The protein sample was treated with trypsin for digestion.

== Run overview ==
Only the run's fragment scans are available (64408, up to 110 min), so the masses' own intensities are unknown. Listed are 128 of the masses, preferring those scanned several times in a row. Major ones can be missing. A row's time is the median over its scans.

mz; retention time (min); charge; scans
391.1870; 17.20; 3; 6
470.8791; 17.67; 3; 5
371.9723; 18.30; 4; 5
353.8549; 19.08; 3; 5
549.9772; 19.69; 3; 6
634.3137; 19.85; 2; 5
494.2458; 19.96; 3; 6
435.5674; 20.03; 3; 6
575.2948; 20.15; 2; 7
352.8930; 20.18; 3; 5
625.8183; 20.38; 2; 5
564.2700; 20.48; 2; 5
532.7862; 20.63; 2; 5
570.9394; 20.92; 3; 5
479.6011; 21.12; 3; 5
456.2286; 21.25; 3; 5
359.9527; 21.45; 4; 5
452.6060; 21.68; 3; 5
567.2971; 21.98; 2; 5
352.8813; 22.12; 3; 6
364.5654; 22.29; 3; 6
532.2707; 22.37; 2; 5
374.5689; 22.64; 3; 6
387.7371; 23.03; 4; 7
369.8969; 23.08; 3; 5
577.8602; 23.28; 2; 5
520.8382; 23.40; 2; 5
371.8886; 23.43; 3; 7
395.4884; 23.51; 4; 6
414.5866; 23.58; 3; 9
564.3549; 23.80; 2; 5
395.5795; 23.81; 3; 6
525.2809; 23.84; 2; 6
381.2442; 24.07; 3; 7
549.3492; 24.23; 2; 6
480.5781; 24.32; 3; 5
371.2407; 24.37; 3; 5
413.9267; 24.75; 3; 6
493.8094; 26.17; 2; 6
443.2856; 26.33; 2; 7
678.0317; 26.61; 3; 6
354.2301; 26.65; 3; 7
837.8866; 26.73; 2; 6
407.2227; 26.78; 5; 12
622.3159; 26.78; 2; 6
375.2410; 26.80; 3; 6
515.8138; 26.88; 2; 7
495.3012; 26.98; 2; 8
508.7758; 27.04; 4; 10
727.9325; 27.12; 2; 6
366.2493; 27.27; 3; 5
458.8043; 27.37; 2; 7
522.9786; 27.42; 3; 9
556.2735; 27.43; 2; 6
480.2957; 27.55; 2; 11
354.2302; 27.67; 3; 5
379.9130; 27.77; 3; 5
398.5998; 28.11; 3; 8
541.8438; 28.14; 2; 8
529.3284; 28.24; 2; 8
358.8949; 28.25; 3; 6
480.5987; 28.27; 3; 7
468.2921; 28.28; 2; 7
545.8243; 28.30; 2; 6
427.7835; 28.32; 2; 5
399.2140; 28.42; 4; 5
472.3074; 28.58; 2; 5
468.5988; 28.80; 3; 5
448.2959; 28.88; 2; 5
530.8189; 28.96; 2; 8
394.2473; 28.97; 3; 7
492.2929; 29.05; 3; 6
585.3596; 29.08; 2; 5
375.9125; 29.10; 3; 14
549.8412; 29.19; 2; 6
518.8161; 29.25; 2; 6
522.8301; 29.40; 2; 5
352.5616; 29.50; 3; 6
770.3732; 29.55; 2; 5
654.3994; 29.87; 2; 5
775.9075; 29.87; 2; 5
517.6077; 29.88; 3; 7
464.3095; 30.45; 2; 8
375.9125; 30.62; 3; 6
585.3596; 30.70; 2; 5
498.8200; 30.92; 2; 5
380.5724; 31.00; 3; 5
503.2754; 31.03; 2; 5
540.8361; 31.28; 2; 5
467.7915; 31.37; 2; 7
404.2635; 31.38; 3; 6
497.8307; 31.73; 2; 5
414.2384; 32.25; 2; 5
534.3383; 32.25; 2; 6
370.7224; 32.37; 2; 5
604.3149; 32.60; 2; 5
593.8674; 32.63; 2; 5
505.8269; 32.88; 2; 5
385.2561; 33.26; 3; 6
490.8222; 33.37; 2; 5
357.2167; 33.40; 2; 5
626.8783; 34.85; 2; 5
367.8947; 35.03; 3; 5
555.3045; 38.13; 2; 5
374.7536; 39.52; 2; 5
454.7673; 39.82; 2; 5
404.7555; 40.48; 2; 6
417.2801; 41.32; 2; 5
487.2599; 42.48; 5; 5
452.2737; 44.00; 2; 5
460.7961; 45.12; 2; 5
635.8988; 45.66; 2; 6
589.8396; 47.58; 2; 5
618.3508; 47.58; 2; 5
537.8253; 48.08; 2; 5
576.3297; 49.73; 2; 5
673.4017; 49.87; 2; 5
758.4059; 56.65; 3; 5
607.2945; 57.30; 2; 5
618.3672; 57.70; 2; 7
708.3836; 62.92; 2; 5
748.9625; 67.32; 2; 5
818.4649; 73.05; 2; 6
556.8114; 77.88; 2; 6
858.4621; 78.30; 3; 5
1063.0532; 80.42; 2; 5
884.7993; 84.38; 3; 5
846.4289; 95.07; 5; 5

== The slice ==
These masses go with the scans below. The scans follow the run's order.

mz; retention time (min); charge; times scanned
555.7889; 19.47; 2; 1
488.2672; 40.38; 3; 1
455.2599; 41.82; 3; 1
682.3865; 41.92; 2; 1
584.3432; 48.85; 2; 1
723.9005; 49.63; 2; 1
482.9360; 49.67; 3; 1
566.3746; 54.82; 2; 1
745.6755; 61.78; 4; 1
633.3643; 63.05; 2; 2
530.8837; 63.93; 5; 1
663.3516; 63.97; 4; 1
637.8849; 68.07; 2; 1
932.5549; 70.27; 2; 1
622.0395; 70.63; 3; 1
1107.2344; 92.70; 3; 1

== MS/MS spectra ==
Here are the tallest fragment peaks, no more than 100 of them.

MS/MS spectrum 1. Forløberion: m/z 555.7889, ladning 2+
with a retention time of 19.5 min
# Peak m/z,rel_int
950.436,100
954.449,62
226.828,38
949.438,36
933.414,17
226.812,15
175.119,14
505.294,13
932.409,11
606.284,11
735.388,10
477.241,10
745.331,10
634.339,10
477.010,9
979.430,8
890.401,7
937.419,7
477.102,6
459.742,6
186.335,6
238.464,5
Sequence: (tmtpro)-AEETSNR
Conf.: fair
Assigned peaks: 175.119 is y(1); 477.241 is y(4); 606.284 is y(5); 505.294 is b(2); 634.339 is b(3); 735.388 is b(4)

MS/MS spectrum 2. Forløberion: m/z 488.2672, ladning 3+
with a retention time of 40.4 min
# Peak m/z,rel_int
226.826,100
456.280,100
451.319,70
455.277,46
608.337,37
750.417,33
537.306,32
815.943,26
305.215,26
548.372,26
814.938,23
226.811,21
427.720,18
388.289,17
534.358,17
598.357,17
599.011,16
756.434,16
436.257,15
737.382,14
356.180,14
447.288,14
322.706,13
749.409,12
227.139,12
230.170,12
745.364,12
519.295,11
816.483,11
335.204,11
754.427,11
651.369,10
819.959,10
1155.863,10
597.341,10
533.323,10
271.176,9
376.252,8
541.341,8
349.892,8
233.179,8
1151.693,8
Sequence: (tmtpro)-MTAEQM(ox)K(tmtpro)
Conf.: firm
Assigned peaks: 451.319 is y(1); 598.357 is y(2); 436.257 is b(1); 537.306 is b(2); 608.337 is b(3); 737.382 is b(4); 534.358 is y(2)-CH4SO; 519.295 is b(2)-H2O; 305.215 is intact tag

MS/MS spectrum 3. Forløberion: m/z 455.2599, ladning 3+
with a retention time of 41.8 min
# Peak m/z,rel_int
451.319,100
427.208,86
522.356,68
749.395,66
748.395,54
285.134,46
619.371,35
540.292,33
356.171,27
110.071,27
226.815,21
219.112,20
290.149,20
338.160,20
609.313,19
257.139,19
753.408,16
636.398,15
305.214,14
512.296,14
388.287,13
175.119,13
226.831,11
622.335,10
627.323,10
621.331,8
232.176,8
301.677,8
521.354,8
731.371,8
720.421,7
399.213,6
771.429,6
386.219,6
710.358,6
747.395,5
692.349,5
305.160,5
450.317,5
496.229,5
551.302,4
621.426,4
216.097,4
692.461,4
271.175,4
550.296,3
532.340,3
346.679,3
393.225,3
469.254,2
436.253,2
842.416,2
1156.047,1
Sequence: HFAALSTNAK(tmtpro)
Conf.: firm
Assigned peaks: 451.319 is y(1); 522.356 is y(2); 636.398 is y(3); 285.134 is b(2); 356.171 is b(3); 427.208 is b(4); 540.292 is b(5); 627.323 is b(6); 842.416 is b(8); 619.371 is y(3)-NH3; 720.421 is y(4)-NH3; 338.160 is b(3)-H2O; 609.313 is b(6)-H2O; 305.160 is b(6)-H2O²⁺; 710.358 is b(7)-H2O; 257.139 is a(2); 399.213 is a(4); 512.296 is a(5); 216.097 is int. TN; 219.112 is int. FA; 290.149 is int. FAA; 110.071 is imm(H); 305.214 is intact tag

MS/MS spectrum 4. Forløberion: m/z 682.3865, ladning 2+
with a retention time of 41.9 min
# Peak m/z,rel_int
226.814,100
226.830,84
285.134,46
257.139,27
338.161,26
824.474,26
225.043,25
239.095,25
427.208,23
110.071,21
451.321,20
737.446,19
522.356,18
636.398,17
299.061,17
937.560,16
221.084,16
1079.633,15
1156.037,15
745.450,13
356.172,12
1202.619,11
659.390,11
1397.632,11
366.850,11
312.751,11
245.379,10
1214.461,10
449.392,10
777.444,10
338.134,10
Same neutral mass as scan 3, at another charge and at about the same time. The peaks in common include scan 3's b(2), b(3), b(4), y(1), y(2) and y(3).
Sequence: HFAALSTNAK(tmtpro)
Conf.: firm
Assigned peaks: 451.321 is y(1); 522.356 is y(2); 636.398 is y(3); 737.446 is y(4); 824.474 is y(5); 937.560 is y(6); 1079.633 is y(8); 285.134 is b(2); 356.172 is b(3); 427.208 is b(4); 338.161 is b(3)-H2O; 257.139 is a(2); 110.071 is imm(H)

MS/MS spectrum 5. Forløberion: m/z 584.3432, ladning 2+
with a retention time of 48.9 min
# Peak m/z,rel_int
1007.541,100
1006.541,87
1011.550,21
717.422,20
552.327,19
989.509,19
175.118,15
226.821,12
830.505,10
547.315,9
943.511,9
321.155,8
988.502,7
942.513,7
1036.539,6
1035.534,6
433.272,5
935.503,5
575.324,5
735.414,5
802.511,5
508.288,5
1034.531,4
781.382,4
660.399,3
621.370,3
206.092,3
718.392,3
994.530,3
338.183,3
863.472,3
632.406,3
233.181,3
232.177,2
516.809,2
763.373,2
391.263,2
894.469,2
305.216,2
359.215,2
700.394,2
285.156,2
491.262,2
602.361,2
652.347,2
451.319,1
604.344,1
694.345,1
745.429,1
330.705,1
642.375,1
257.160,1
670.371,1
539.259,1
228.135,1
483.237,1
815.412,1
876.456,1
Sequence: (tmtpro)-QNLGIYR
Conf.: firm
Assigned peaks: 175.118 is y(1); 338.183 is y(2); 508.288 is y(4); 621.370 is y(5); 735.414 is y(6); 433.272 is b(1); 547.315 is b(2); 660.399 is b(3); 717.422 is b(4); 830.505 is b(5); 321.155 is y(2)-NH3; 491.262 is y(4)-NH3; 604.344 is y(5)-NH3; 718.392 is y(6)-NH3; 700.394 is b(4)-NH3; 632.406 is a(3); 802.511 is a(5); 285.156 is int. NLG; 305.216 is intact tag

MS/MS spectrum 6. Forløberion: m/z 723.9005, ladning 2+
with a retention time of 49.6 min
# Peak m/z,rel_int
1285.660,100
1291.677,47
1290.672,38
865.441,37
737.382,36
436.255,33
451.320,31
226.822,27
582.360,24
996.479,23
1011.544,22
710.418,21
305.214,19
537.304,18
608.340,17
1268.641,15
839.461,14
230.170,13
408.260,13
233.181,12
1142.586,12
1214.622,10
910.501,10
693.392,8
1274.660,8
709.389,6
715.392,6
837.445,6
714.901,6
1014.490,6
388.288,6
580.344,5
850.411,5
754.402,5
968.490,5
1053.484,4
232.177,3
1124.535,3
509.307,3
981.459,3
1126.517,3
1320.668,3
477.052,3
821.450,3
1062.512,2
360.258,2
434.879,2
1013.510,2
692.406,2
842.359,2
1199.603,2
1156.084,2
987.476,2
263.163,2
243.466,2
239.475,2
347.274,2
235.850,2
Relative to scan 2, the neutral mass is about 15.99 Da lighter. Recurring here: that scan's b(1), b(2), b(3), b(4) and y(1). Moved by the same mass: that scan's y(2) to 582.360.
Sequence: (tmtpro)-MTAEQMK(tmtpro)
Conf.: firm
Assigned peaks: 451.320 is y(1); 582.360 is y(2); 710.418 is y(3); 839.461 is y(4); 910.501 is y(5); 1011.544 is y(6); 436.255 is b(1); 537.304 is b(2); 608.340 is b(3); 737.382 is b(4); 865.441 is b(5); 996.479 is b(6); 692.406 is y(3)-H2O; 693.392 is y(3)-NH3; 821.450 is y(4)-H2O; 408.260 is a(1); 509.307 is a(2); 580.344 is a(3); 709.389 is a(4); 837.445 is a(5); 968.490 is a(6); 714.901 is precursor-H2O²⁺; 715.392 is precursor-NH3²⁺; 305.214 is intact tag

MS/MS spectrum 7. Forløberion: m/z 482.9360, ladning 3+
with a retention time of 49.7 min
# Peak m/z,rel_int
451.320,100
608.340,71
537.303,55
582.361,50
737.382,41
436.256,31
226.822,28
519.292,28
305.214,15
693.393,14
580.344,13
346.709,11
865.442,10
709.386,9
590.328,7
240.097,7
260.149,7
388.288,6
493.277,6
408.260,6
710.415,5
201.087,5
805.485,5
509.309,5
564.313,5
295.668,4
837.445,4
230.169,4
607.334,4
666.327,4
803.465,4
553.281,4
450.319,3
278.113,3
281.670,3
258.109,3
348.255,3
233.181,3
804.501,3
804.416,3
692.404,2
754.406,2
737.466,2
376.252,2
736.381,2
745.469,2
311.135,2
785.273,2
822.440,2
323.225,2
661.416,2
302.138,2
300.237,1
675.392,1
Same neutral mass as scan 6, at another charge and at about the same time. Recurring here: that scan's b(1), b(2), b(3), b(4), b(5), y(1), y(2) and y(3).
Sequence: (tmtpro)-MTAEQMK(tmtpro)
Conf.: firm
Assigned peaks: 451.320 is y(1); 582.361 is y(2); 710.415 is y(3); 436.256 is b(1); 537.303 is b(2); 608.340 is b(3); 737.382 is b(4); 865.442 is b(5); 692.404 is y(3)-H2O; 693.393 is y(3)-NH3; 822.440 is y(4)-NH3; 519.292 is b(2)-H2O; 590.328 is b(3)-H2O; 408.260 is a(1); 509.309 is a(2); 580.344 is a(3); 709.386 is a(4); 837.445 is a(5); 201.087 is int. AE; 240.097 is int. EQ-H2O; 258.109 is int. EQ; 305.214 is intact tag

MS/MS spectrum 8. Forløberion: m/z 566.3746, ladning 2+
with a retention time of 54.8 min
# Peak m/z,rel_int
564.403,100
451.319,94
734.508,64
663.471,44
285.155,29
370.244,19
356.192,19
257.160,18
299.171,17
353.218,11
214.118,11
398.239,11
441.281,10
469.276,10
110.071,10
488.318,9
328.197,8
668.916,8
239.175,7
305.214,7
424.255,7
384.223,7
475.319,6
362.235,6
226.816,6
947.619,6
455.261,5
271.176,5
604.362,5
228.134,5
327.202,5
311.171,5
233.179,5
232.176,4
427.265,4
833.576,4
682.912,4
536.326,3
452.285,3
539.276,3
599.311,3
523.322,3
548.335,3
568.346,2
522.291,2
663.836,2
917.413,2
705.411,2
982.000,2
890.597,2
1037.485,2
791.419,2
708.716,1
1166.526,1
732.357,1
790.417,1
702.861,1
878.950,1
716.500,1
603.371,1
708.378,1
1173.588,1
Sequence: LAGGVAVIK(tmtpro)
Conf.: firm
Assigned peaks: 451.319 is y(1); 564.403 is y(2); 663.471 is y(3); 734.508 is y(4); 833.576 is y(5); 890.597 is y(6); 947.619 is y(7); 299.171 is b(4); 398.239 is b(5); 469.276 is b(6); 568.346 is b(7); 716.500 is y(4)-H2O; 271.176 is a(4); 370.244 is a(5); 441.281 is a(6); 214.118 is int. GGV; 228.134 is int. GVA; 285.155 is int. AGGV; 327.202 is int. GVAV; 305.214 is intact tag

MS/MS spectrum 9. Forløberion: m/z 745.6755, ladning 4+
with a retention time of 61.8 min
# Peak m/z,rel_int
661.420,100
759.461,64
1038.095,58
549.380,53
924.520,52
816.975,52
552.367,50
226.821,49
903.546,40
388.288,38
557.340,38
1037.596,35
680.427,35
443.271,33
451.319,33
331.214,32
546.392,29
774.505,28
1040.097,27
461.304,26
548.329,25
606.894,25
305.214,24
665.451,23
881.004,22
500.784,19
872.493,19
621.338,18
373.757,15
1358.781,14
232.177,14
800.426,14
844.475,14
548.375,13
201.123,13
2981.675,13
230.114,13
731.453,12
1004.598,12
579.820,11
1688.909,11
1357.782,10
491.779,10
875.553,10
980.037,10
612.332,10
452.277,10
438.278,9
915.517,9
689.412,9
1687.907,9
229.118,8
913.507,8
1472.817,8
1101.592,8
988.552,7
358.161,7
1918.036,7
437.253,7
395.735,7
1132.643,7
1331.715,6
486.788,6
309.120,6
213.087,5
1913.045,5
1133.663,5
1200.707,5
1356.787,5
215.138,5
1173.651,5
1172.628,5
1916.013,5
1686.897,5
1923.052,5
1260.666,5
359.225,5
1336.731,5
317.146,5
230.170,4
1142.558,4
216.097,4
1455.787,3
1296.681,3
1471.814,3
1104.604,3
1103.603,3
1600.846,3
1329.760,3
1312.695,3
Sequence: LK(tmtpro)DLETQSQDGTFDK(tmtpro)LTK(tmtpro)
Conf.: firm
Assigned peaks: 451.319 is y(1); 552.367 is y(2); 665.451 is y(3); 549.380 is y(4)²⁺; 606.894 is y(5)²⁺; 680.427 is y(6)²⁺; 759.461 is y(8)²⁺; 816.975 is y(9)²⁺; 881.004 is y(10)²⁺; 924.520 is y(11)²⁺; 988.552 is y(12)²⁺; 1103.603 is y(14)²⁺; 546.392 is b(2); 661.420 is b(3); 331.214 is b(3)²⁺; 774.505 is b(4); 903.546 is b(5); 452.277 is b(5)²⁺; 1004.598 is b(6); 1132.643 is b(7); 872.493 is y(10)-NH3²⁺; 915.517 is y(11)-H2O²⁺; 980.037 is y(12)-NH3²⁺; 443.271 is b(5)-H2O²⁺; 875.553 is a(5); 201.123 is int. DL-CO; 215.138 is int. LT; 216.097 is int. QS; 229.118 is int. DL; 230.114 is int. TQ; 317.146 is int. TQS; 358.161 is int. DLE; 305.214 is intact tag

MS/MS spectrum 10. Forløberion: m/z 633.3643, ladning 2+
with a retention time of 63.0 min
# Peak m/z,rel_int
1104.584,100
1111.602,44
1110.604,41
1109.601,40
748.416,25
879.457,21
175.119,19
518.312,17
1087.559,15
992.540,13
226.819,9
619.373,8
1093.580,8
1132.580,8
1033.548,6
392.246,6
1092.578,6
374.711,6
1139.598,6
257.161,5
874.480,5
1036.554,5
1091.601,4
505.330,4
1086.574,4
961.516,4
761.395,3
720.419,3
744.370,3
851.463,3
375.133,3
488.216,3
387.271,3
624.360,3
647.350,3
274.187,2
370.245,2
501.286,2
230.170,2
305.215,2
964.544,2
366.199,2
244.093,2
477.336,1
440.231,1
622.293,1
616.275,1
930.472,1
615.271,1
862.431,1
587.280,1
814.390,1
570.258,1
Sequence: (tmtpro)-SINEMLVR
Conf.: firm
Assigned peaks: 175.119 is y(1); 274.187 is y(2); 387.271 is y(3); 518.312 is y(4); 647.350 is y(5); 761.395 is y(6); 874.480 is y(7); 392.246 is b(1); 505.330 is b(2); 619.373 is b(3); 748.416 is b(4); 879.457 is b(5); 992.540 is b(6); 1091.601 is b(7); 257.161 is y(2)-NH3; 370.245 is y(3)-NH3; 501.286 is y(4)-NH3; 744.370 is y(6)-NH3; 862.431 is b(5)-NH3; 477.336 is a(2); 720.419 is a(4); 851.463 is a(5); 964.544 is a(6); 624.360 is precursor-H2O²⁺; 375.133 is int. NEM; 488.216 is int. INEM; 305.215 is intact tag

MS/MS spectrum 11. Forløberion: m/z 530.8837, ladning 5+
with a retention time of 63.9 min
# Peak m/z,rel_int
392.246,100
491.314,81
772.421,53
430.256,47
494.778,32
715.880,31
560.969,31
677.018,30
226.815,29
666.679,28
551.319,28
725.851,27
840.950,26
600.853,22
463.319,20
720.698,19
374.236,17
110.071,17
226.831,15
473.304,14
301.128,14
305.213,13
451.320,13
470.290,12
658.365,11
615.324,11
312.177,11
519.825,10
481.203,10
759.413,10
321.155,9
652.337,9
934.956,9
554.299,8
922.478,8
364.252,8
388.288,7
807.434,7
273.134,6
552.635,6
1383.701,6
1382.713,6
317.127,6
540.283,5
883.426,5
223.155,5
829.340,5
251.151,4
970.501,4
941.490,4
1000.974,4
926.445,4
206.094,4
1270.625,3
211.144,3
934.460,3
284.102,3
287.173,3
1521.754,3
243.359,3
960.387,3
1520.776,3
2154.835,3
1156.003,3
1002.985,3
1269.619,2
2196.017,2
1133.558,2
Sequence: (tmtpro)-SVMGQYHLDDVLEHRDK(tmtpro)
Conf.: firm
Assigned peaks: 451.320 is y(1); 430.256 is y(4)²⁺; 287.173 is y(4)³⁺; 494.778 is y(5)²⁺; 551.319 is y(6)²⁺; 600.853 is y(7)²⁺; 658.365 is y(8)²⁺; 715.880 is y(9)²⁺; 772.421 is y(10)²⁺; 840.950 is y(11)²⁺; 560.969 is y(11)³⁺; 922.478 is y(12)²⁺; 615.324 is y(12)³⁺; 677.018 is y(14)³⁺; 720.698 is y(15)³⁺; 392.246 is b(1); 491.314 is b(2); 807.434 is b(5); 970.501 is b(6); 725.851 is b(10)²⁺; 473.304 is b(2)-H2O; 364.252 is a(1); 463.319 is a(2); 223.155 is int. HL-CO; 251.151 is int. HL; 273.134 is int. YH-CO; 301.128 is int. YH; 317.127 is int. MGQ; 481.203 is int. HLDD; 110.071 is imm(H); 305.213 is intact tag

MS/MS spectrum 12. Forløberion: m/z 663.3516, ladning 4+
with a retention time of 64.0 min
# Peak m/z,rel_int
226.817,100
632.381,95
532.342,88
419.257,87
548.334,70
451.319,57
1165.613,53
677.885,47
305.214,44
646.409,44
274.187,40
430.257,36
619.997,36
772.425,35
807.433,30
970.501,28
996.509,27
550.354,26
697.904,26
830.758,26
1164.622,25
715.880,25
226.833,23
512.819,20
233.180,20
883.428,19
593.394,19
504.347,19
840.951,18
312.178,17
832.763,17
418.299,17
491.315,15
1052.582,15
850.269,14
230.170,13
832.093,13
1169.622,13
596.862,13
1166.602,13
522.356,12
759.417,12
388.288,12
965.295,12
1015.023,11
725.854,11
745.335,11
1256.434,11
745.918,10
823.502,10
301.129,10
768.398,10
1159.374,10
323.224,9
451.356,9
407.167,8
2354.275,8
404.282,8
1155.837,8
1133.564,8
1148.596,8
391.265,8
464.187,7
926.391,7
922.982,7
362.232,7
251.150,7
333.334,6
Same neutral mass as scan 11, in a different charge state and at about the same time. The peaks in common include that scan's b(5), b(6), b(10)²⁺, y(1), y(4)²⁺, y(9)²⁺, y(10)²⁺ and y(11)²⁺.
Sequence: (tmtpro)-SVMGQYHLDDVLEHRDK(tmtpro)
Conf.: firm
Assigned peaks: 451.319 is y(1); 430.257 is y(4)²⁺; 715.880 is y(9)²⁺; 772.425 is y(10)²⁺; 840.951 is y(11)²⁺; 1015.023 is y(14)²⁺; 491.315 is b(2); 807.433 is b(5); 970.501 is b(6); 725.854 is b(10)²⁺; 548.334 is y(2)-H2O; 305.214 is intact tag

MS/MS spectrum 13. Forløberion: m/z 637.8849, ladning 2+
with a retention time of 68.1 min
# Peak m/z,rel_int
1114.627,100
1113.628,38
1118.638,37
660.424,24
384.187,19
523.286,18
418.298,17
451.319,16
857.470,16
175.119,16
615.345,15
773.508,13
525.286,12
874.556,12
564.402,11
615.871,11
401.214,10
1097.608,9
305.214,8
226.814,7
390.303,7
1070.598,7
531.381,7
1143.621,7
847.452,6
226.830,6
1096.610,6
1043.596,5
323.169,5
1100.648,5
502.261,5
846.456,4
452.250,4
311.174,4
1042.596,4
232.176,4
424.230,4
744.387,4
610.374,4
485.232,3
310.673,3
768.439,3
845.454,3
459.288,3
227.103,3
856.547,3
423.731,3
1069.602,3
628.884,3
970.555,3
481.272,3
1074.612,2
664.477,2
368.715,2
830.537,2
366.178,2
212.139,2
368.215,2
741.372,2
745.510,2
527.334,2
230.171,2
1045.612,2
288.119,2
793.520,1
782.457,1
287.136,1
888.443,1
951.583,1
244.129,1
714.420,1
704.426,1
Sequence: (tmtpro)-ILEITPER
Conf.: firm
Assigned peaks: 175.119 is y(1); 401.214 is y(3); 502.261 is y(4); 615.345 is y(5); 744.387 is y(6); 857.470 is y(7); 418.298 is b(1); 531.381 is b(2); 660.424 is b(3); 773.508 is b(4); 874.556 is b(5); 1100.648 is b(7); 287.136 is y(2)-NH3; 384.187 is y(3)-NH3; 485.232 is y(4)-NH3; 856.547 is b(5)-H2O; 390.303 is a(1); 745.510 is a(4); 628.884 is precursor-H2O²⁺; 305.214 is intact tag

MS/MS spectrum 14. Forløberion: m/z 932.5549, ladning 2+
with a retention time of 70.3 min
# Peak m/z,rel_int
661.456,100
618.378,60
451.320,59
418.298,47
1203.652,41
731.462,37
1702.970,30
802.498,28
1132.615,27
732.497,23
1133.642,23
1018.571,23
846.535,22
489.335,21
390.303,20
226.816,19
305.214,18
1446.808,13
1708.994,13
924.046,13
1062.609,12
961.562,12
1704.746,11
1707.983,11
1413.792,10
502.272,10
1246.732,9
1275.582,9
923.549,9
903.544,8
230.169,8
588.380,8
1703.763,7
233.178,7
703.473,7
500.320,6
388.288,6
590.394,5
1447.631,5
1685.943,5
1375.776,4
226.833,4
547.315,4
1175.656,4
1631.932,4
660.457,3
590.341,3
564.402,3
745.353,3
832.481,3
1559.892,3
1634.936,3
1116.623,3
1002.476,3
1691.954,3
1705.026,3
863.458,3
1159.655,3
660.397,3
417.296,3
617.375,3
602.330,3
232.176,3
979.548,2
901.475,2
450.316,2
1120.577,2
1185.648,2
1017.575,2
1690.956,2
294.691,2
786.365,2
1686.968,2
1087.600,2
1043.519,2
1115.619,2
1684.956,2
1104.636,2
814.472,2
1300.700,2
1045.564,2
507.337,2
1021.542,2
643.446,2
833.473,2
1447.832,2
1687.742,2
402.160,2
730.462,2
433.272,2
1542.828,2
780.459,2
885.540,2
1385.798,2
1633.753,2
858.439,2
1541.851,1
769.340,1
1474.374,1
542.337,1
Sequence: (tmtpro)-IAEIATDNAPIK(tmtpro)
Conf.: firm
Assigned peaks: 451.320 is y(1); 564.402 is y(2); 661.456 is y(3); 732.497 is y(4); 846.535 is y(5); 961.562 is y(6); 1062.609 is y(7); 1133.642 is y(8); 1246.732 is y(9); 1375.776 is y(10); 1446.808 is y(11); 418.298 is b(1); 489.335 is b(2); 618.378 is b(3); 731.462 is b(4); 802.498 is b(5); 903.544 is b(6); 1018.571 is b(7); 1132.615 is b(8); 1203.652 is b(9); 1300.700 is b(10); 1413.792 is b(11); 643.446 is y(3)-H2O; 1116.623 is y(8)-NH3; 885.540 is b(6)-H2O; 1185.648 is b(9)-H2O; 390.303 is a(1); 1175.656 is a(9); 1385.798 is a(11); 923.549 is precursor-H2O²⁺; 924.046 is precursor-NH3²⁺; 402.160 is int. ATDN; 305.214 is intact tag
Likely also present: (tmtpro)-IGDLC(cam)WAAGDQQAR [z=2] - 502.272 is y(4); 745.353 is y(7); 863.458 is b(5); 1002.476 is y(9); 1120.577 is b(7); 1275.582 is y(11); 1447.631 is y(13)

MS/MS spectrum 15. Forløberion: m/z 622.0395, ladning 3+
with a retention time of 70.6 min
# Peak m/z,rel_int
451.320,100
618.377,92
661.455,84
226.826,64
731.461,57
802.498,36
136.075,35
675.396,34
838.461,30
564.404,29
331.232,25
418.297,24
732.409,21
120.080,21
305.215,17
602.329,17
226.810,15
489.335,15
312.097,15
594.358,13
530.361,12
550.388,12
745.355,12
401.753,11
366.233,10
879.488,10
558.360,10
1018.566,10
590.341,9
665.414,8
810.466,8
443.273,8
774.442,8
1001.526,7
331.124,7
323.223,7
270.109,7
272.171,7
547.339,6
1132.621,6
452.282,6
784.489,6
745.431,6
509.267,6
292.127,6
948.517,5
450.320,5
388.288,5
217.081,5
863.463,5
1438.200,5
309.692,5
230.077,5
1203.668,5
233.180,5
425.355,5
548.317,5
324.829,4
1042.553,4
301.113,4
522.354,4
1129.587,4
The same neutral mass as scan 14, in a different charge state and at about the same time. The peaks in common include scan 14's b(3), b(4), b(5), b(7), b(8), y(1), y(2) and y(3).
Sequence: (tmtpro)-IAEIATDNAPIK(tmtpro)
Conf.: firm
Assigned peaks: 451.320 is y(1); 564.404 is y(2); 661.455 is y(3); 331.232 is y(3)²⁺; 418.297 is b(1); 489.335 is b(2); 618.377 is b(3); 731.461 is b(4); 802.498 is b(5); 1018.566 is b(7); 1132.621 is b(8); 784.489 is b(5)-H2O; 217.081 is int. TD; 230.077 is int. DN; 301.113 is int. DNA; 331.124 is int. TDN; 305.215 is intact tag

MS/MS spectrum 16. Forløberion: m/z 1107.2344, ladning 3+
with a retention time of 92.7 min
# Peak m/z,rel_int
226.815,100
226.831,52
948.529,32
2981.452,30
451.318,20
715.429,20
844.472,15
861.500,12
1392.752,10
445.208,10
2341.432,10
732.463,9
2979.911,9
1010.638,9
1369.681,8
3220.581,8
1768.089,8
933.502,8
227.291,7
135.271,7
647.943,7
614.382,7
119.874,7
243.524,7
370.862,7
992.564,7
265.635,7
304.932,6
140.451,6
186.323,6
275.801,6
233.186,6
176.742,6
Sequence: (tmtpro)-INTVESPFAEYSSLDELFQETYK(tmtpro) with an M+1 precursor
Conf.: good
Assigned peaks: 451.318 is y(1); 614.382 is y(2); 715.429 is y(3); 844.472 is y(4); 732.463 is b(4); 861.500 is b(5); 948.529 is b(6); 445.208 is int. PFAE

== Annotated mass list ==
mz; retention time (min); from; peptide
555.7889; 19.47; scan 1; (tmtpro)-AEETSNR (uncertain)
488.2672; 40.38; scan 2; (tmtpro)-MTAEQM(ox)K(tmtpro)
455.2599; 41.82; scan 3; HFAALSTNAK(tmtpro)
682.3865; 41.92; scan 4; HFAALSTNAK(tmtpro)
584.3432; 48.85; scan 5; (tmtpro)-QNLGIYR
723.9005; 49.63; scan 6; (tmtpro)-MTAEQMK(tmtpro)
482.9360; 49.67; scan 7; (tmtpro)-MTAEQMK(tmtpro)
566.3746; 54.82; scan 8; LAGGVAVIK(tmtpro)
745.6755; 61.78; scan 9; LK(tmtpro)DLETQSQDGTFDK(tmtpro)LTK(tmtpro)
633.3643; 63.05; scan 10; (tmtpro)-SINEMLVR
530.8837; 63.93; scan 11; (tmtpro)-SVMGQYHLDDVLEHRDK(tmtpro)
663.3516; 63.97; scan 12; (tmtpro)-SVMGQYHLDDVLEHRDK(tmtpro)
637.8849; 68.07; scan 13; (tmtpro)-ILEITPER
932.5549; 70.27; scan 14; (tmtpro)-IAEIATDNAPIK(tmtpro)
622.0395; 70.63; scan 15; (tmtpro)-IAEIATDNAPIK(tmtpro)
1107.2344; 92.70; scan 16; (tmtpro)-INTVESPFAEYSSLDELFQETYK(tmtpro) with an M+1 precursor